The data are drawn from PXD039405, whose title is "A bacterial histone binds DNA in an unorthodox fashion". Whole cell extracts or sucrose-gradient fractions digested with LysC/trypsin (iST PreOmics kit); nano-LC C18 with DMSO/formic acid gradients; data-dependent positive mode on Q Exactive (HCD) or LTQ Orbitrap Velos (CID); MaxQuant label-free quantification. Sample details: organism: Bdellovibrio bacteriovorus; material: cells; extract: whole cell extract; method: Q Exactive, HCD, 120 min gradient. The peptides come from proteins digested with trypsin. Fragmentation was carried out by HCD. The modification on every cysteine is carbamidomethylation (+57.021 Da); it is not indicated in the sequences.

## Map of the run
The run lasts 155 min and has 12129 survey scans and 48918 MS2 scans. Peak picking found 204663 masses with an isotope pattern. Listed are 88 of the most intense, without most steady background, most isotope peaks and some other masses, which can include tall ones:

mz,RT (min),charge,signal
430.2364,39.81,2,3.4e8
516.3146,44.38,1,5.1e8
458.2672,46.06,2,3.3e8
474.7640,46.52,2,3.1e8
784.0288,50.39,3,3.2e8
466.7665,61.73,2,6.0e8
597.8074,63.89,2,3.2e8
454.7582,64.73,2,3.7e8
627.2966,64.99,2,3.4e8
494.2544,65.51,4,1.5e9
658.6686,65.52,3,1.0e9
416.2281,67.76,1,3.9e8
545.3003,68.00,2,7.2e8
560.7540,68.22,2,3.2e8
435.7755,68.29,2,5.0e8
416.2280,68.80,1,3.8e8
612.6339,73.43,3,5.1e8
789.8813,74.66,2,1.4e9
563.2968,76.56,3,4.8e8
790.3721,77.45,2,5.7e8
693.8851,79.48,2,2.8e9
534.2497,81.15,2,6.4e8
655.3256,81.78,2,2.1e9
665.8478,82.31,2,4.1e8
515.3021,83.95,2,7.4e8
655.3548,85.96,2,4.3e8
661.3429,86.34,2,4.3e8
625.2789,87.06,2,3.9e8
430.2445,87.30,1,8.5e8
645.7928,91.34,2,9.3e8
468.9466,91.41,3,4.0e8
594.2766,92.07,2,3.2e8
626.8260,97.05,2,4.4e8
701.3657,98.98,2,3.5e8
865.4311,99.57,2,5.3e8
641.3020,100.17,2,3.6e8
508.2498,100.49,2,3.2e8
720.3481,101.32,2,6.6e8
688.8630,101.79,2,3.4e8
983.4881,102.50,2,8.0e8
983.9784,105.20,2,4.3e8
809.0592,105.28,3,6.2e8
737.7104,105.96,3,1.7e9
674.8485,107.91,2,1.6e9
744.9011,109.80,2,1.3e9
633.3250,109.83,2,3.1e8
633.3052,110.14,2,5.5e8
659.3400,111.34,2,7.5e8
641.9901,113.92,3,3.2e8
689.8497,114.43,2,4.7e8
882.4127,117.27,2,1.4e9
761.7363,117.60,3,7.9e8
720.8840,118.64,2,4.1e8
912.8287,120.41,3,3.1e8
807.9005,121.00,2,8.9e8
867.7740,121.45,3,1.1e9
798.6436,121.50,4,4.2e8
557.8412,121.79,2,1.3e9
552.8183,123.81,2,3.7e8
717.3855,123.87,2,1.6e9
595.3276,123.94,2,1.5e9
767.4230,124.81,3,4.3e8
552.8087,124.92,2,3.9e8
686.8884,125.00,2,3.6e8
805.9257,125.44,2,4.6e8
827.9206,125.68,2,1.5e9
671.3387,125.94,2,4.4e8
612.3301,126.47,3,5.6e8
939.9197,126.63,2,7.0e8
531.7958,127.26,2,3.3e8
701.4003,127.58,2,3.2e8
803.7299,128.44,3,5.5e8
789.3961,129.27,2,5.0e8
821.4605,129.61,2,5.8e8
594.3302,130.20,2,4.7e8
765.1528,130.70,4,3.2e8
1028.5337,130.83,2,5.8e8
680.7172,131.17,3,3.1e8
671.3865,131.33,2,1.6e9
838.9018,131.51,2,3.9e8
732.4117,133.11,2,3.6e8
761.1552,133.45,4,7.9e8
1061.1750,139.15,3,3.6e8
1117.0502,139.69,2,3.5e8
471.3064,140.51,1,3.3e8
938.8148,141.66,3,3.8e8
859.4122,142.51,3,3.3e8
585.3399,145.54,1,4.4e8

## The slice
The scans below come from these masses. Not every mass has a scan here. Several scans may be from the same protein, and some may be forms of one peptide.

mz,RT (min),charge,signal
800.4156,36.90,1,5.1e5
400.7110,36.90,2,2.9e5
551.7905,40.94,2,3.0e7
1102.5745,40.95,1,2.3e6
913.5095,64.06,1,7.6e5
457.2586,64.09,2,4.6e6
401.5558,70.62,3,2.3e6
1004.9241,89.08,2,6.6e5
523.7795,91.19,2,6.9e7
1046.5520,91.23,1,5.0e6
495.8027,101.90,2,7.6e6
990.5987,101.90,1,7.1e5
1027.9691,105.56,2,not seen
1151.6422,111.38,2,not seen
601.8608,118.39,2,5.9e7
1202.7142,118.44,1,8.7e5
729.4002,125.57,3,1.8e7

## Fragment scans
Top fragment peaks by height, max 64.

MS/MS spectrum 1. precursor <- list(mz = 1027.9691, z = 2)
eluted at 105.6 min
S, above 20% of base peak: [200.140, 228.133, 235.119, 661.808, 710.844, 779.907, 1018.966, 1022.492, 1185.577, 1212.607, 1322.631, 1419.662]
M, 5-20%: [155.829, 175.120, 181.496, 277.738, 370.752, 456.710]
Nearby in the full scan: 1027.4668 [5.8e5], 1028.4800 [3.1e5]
First choice: NLYDEPHYYSALSYYR with an M+1 precursor (90%)
From: Uncharacterized protein (pilF, Q6MGU2)
Annotated peaks: 1419.662 y11 | 1185.577 y9 | 1022.492 y8 | 200.140 a2 | 235.119 int. PH | 661.808 y10(2+) | 1322.631 y10 | 228.133 b2 | 1018.966 prec-NH3(2+) | 175.120 y1

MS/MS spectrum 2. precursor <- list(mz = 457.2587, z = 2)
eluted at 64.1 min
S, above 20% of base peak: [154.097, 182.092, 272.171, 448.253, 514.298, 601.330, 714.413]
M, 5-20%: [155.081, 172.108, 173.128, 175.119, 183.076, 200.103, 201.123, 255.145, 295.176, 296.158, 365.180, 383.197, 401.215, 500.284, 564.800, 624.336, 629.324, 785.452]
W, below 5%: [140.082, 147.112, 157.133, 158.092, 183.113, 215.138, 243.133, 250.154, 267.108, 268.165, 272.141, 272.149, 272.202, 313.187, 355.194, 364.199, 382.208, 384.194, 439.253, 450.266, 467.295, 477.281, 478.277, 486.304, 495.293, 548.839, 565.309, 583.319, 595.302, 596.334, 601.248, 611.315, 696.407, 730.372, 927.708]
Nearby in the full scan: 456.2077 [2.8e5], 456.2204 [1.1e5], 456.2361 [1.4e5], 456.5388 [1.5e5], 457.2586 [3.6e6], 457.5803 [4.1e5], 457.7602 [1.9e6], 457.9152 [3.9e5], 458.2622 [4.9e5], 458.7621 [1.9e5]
First choice: QALSLEPR (99%)
From: Uncharacterized protein (pilF, Q6MGU2)
Annotated peaks: 272.171 y2 | 601.330 y5 | 714.413 y6 | 448.253 prec-H2O(2+) | 182.092 b2-H2O | 514.298 y4 | 255.145 y2-NH3 | 175.119 y1 | 401.215 y3 | 172.108 a2 | 785.452 y7 | 173.128 int. LS-CO | 200.103 b2 | 624.336 b6-H2O | 296.158 b3-NH3 | 201.123 int. LS | 295.176 b3-H2O | 183.076 b2-NH3 | 313.187 b3 | 158.092 y1-NH3 | 183.113 int. LS-H2O | 215.138 int. LE-CO | 382.208 b4-H2O | 583.319 y5-H2O | 696.407 y6-H2O | 495.293 b5-H2O | 243.133 int. LE

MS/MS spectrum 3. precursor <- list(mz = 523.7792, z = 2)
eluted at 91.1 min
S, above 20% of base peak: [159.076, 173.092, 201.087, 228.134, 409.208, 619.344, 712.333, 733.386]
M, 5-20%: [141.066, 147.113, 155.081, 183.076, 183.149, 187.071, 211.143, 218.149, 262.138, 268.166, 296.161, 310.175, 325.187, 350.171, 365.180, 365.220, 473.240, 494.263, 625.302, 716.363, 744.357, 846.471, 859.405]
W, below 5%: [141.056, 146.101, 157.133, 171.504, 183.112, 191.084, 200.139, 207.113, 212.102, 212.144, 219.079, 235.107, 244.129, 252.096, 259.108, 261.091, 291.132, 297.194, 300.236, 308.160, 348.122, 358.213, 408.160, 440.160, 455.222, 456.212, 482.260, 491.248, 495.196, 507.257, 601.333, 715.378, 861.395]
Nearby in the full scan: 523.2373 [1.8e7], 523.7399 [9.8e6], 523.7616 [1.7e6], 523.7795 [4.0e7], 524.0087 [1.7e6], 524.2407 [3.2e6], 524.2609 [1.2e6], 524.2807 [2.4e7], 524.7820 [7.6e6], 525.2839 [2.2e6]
First choice: EAINPLFDK (99%)
From: Putative chemotaxis protein CheX (cheX, Q6MM24)
Annotated peaks: 619.344 y5 | 409.208 y3 | 733.386 y6 | 201.087 b2 | 228.134 int. IN | 173.092 a2 | 473.240 int. PLFD | 262.138 y2 | 211.143 int. PL | 147.113 y1 | 183.076 b2-H2O | 846.471 y7 | 183.149 int. PL-CO | 296.161 b3-H2O | 325.187 int. INP | 716.363 y6-NH3 | 310.175 y5(2+) | 212.102 int. NP | 715.378 y6-H2O | 358.213 int. PLF | 601.333 y5-H2O | 507.257 b5-H2O | 200.139 int. IN-CO | 244.129 y2-H2O
Probable co-eluting peptide: GEFSMEFAK [z=2] - 187.071 b2 | 218.149 y2 | 365.220 y3 | 494.263 y4 | 625.302 y5 | 712.333 y6 | 859.405 y7

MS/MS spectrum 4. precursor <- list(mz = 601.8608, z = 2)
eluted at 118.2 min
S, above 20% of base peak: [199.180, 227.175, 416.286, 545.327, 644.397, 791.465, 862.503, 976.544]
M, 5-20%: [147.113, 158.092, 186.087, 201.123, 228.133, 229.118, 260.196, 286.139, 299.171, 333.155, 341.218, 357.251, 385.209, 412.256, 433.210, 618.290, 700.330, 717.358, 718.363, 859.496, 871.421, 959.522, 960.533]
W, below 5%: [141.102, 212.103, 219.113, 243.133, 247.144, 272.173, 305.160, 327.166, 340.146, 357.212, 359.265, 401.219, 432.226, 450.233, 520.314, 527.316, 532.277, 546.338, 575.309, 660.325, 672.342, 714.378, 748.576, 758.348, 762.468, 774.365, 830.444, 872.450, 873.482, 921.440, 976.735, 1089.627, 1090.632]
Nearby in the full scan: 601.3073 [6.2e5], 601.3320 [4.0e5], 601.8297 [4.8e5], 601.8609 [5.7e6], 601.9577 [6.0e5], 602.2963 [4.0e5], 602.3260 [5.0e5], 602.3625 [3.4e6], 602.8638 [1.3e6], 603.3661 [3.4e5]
First choice: LINAFVEGVIK (99%)
From: Putative chemotaxis protein CheX (cheX, Q6MM24)
Annotated peaks: 199.180 a2 | 976.544 y9 | 791.465 y7 | 644.397 y6 | 227.175 b2 | 545.327 y5 | 862.503 y8 | 416.286 y4 | 341.218 b3 | 201.123 int. VE-CO | 333.155 int. NAF | 260.196 y2 | 147.113 y1 | 286.139 int. VEG | 158.092 int. NA-CO | 186.087 int. NA | 229.118 int. VE | 960.533 y9-NH3+i | 228.133 int. IN | 412.256 b4 | 433.210 int. FVEG | 959.522 y9-NH3 | 385.209 int. VEGV | 299.171 int. INA | 432.226 int. NAFV | 1090.632 y10+i | 359.265 y3 | 1089.627 y10 | 527.316 y5-H2O | 219.113 int. AF | 247.144 int. FV

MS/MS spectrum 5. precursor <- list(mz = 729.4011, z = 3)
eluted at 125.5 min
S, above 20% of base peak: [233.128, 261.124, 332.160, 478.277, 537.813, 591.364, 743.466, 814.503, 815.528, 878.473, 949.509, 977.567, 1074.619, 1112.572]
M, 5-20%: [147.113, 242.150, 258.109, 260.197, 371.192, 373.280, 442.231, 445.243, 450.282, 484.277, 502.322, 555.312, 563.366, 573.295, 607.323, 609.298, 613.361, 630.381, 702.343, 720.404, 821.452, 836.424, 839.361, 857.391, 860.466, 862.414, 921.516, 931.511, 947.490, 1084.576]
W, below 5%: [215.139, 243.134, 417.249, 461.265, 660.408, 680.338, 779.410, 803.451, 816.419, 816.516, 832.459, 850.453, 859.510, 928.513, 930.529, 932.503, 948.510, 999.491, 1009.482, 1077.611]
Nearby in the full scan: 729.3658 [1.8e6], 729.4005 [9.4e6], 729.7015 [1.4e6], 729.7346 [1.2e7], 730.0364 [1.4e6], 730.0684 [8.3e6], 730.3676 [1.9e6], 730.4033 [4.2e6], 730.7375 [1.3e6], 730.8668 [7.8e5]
First choice: LGVAHIETGAYPYALQELLK (99%)
From: Uncharacterized protein (pilF, Q6MGU2)
Annotated peaks: 949.509 b10 | 1074.619 y9 | 814.503 y7 | 977.567 y8 | 233.128 int. YP-CO | 1112.572 b11 | 537.813 y9(2+) | 743.466 y6 | 261.124 int. YP | 591.364 b6 | 878.473 b9 | 478.277 b5 | 332.160 int. AYP | 921.516 a10 | 630.381 y5 | 371.192 int. LQE | 720.404 b7 | 702.343 int. PYALQE | 502.322 y4 | 563.366 a6 | 1084.576 a11 | 260.197 y2 | 373.280 y3 | 860.466 b9-H2O | 147.113 y1 | 450.282 a5 | 445.243 int. PYAL | 613.361 y5-NH3 | 442.231 int. ALQE | 484.277 int. LQEL | 258.109 int. QE | 821.452 b8 | 242.150 int. LQ | 215.139 int. IE-CO | 243.134 int. IE

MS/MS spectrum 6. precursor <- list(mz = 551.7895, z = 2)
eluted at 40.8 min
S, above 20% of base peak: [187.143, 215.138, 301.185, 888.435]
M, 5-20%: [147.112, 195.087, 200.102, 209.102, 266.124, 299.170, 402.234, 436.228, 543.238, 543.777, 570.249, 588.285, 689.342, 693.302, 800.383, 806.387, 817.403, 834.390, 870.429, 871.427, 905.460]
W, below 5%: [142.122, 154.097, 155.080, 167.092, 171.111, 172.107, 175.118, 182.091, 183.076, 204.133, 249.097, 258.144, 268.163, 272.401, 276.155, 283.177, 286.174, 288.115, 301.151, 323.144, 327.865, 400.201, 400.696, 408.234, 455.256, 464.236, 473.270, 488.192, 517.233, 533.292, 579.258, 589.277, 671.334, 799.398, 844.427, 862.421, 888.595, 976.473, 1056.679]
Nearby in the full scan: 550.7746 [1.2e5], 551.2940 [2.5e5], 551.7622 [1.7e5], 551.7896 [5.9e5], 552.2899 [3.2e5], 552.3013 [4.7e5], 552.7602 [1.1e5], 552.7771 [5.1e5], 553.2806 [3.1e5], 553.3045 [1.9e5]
First choice: TIAQTDATPGK (99%)
From: Putative chemotaxis protein CheX (cheX, Q6MM24)
Annotated peaks: 187.143 a2 | 301.185 y3 | 888.435 y9 | 215.138 b2 | 689.342 y7 | 402.234 y4 | 871.427 y9-H2O+i | 870.429 y9-H2O | 147.112 y1 | 200.102 int. AQ | 817.403 y8 | 204.133 y2 | 286.174 b3 | 400.201 y8-H2O(2+) | 473.270 y5 | 671.334 y7-H2O | 301.151 int. AQT | 288.115 int. TDA | 283.177 y3-H2O | 172.107 int. AQ-CO | 155.080 int. PG | 268.163 b3-H2O | 455.256 y5-H2O

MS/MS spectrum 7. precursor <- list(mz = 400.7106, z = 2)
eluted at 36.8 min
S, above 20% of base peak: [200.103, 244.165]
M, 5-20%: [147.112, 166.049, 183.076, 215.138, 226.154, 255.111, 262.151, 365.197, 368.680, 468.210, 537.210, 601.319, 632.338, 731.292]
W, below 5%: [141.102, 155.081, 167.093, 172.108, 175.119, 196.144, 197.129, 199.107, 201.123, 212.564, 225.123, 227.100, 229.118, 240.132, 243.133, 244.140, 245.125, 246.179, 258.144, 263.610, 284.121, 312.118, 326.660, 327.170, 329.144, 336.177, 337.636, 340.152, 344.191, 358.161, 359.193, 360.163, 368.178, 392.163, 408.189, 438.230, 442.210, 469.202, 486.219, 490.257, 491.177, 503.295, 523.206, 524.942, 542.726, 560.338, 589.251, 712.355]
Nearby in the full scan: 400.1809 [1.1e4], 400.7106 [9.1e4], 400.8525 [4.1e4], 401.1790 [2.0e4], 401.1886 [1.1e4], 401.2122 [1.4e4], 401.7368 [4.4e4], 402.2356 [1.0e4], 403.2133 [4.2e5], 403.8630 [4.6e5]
First choice: AQELDPK (99%)
From: Uncharacterized protein (pilF, Q6MGU2)
Annotated peaks: 244.165 y2 | 200.103 b2 | 147.112 y1 | 601.319 y5 | 183.076 b2-NH3 | 226.154 y2-H2O | 215.138 int. EL-CO | 365.197 y6(2+) | 201.123 int. LD-CO | 712.355 y6-NH3 | 229.118 int. LD | 329.144 b3 | 312.118 b3-NH3 | 486.219 int. QELD | 225.123 int. EL-H2O | 172.108 a2 | 340.152 int. ELD-H2O | 359.193 y3 | 358.161 int. ELD | 243.133 int. EL

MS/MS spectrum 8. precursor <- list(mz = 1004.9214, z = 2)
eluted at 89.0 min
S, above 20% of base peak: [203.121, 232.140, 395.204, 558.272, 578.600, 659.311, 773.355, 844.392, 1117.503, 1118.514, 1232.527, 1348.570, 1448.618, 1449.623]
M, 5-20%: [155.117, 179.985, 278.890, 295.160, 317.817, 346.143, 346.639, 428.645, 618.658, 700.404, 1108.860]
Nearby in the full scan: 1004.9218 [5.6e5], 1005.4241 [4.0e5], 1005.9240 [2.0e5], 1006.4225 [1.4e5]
First choice: VMDSQTDDCIANTYYGR (99%)
From: Uncharacterized protein (pilF, Q6MGU2)
Annotated peaks: 844.392 y7 | 1449.623 y12+i | 1448.618 y12 | 773.355 y6 | 558.272 y4 | 395.204 y3 | 203.121 a2 | 1118.514 y9+i | 659.311 y5 | 1117.503 y9 | 232.140 y2 | 1232.527 y10 | 346.143 b3

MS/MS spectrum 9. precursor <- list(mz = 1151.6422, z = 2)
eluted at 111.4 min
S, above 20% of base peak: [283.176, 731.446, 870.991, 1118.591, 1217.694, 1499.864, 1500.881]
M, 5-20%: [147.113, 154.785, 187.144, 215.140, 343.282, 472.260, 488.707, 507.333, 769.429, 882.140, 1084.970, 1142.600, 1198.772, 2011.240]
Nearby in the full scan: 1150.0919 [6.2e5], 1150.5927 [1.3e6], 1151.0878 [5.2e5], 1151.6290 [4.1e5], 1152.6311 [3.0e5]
First choice: TIAQTDATPGKPFIEPQFVLK with an M+1 precursor (90%)
From: Putative chemotaxis protein CheX (cheX, Q6MM24)
Annotated peaks: 731.446 y6 | 1217.694 y10 | 1499.864 y13 | 283.176 int. PGK | 187.144 a2 | 147.113 y1 | 215.140 b2

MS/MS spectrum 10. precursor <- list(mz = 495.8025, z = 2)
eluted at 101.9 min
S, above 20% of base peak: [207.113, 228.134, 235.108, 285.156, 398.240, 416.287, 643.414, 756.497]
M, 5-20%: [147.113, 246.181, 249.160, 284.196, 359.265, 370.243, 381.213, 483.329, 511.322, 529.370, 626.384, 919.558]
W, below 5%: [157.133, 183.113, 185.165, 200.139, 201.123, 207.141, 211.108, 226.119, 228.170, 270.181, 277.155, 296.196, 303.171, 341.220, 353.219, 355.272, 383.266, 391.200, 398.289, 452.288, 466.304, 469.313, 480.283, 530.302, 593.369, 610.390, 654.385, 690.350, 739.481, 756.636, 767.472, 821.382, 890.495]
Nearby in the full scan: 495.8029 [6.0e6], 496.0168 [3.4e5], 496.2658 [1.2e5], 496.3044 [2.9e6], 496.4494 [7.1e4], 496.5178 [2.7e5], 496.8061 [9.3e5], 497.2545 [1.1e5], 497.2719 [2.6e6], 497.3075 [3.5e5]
First choice: AYINLGLVK (99%)
From: Uncharacterized protein (pilF, Q6MGU2)
Annotated peaks: 207.113 a2 | 756.497 y7 | 643.414 y6 | 235.108 b2 | 398.240 int. INLG | 416.287 y4 | 228.134 int. IN | 285.156 int. NLG | 529.370 y5 | 249.160 int. YI-CO | 246.181 y2 | 147.113 y1 | 626.384 y6-NH3 | 359.265 y3 | 919.558 y8 | 284.196 int. LGL | 370.243 y7-NH3(2+) | 383.266 int. LGLV | 200.139 int. IN-CO | 277.155 int. YI | 391.200 int. YIN | 228.170 y2-H2O | 270.181 int. GLV | 341.220 int. INL

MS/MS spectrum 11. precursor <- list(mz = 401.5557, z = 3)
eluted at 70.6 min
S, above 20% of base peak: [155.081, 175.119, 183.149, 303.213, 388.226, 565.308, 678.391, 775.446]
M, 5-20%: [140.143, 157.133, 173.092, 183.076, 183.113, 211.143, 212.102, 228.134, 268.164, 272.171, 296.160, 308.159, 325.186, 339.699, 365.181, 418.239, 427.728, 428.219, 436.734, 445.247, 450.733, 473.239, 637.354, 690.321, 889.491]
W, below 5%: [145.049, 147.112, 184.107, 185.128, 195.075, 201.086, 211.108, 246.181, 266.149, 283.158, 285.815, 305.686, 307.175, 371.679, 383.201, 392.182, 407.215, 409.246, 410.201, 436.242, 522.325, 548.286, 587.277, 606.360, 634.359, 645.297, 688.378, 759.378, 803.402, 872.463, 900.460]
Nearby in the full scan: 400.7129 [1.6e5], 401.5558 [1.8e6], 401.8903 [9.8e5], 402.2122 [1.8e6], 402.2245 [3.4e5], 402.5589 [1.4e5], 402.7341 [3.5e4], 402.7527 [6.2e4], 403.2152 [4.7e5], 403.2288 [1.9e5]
Compared with scan 3, this peptide measures about 156.10 Da heavier. Shared peaks include that scan's b2. Shifted by that mass, divided by the ion's charge: scan 3's y1 to 303.213 (y2 here), y2 to 418.239 (y3 here), y3 to 565.308 (y4 here), y5 to 775.446 (y6 here), y5(2+) to 388.226 (y6(2+) here).
First choice: EAINPLFDKR (99%)
From: Putative chemotaxis protein CheX (cheX, Q6MM24)
Annotated peaks: 303.213 y2 | 388.226 y6(2+) | 565.308 y4 | 678.391 y5 | 775.446 y6 | 183.149 int. PL-CO | 175.119 y1 | 445.247 y7(2+) | 228.134 int. IN | 211.143 int. PL | 418.239 y3 | 436.734 y7-NH3(2+) | 473.239 int. PLFD | 183.076 b2-H2O | 173.092 a2 | 157.133 int. AI-CO | 325.186 int. INP | 296.160 b3-H2O | 339.699 y5(2+) | 889.491 y7 | 212.102 int. NP | 548.286 y4-NH3 | 185.128 int. AI | 410.201 b4-H2O | 184.107 int. NP-CO | 283.158 y4(2+) | 201.086 b2 | 436.242 y7-H2O(2+) | 872.463 y7-NH3

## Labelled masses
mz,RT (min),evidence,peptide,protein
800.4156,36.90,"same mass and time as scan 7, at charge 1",AQELDPK,pilF
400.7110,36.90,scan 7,AQELDPK,pilF
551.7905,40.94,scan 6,TIAQTDATPGK,cheX
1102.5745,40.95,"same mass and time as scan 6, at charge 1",TIAQTDATPGK,cheX
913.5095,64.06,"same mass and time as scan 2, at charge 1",QALSLEPR,pilF
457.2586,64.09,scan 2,QALSLEPR,pilF
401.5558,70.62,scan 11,EAINPLFDKR,cheX
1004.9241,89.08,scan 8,VMDSQTDDCIANTYYGR,pilF
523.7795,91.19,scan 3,EAINPLFDK,cheX
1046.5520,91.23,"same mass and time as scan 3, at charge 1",EAINPLFDK,cheX
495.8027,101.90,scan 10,AYINLGLVK,pilF
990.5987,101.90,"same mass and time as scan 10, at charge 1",AYINLGLVK,pilF
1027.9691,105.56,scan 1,NLYDEPHYYSALSYYR with an M+1 precursor,pilF
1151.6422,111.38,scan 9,TIAQTDATPGKPFIEPQFVLK with an M+1 precursor,cheX
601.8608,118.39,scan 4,LINAFVEGVIK,cheX
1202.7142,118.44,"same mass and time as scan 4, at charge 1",LINAFVEGVIK,cheX
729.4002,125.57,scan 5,LGVAHIETGAYPYALQELLK,pilF

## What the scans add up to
- Scans 1, 2, 5, 7, 8 and 10: 6 peptides of Uncharacterized protein (pilF, Q6MGU2). These scans cover residues 33-59, 86-93, 133-141, 157-173 and 198-213 of its 251 residues.
- Scans 3, 4, 6, 9 and 11: 5 peptides of Putative chemotaxis protein CheX (cheX, Q6MM24). These scans cover residues 7-27 and 31-51 of its 166 residues.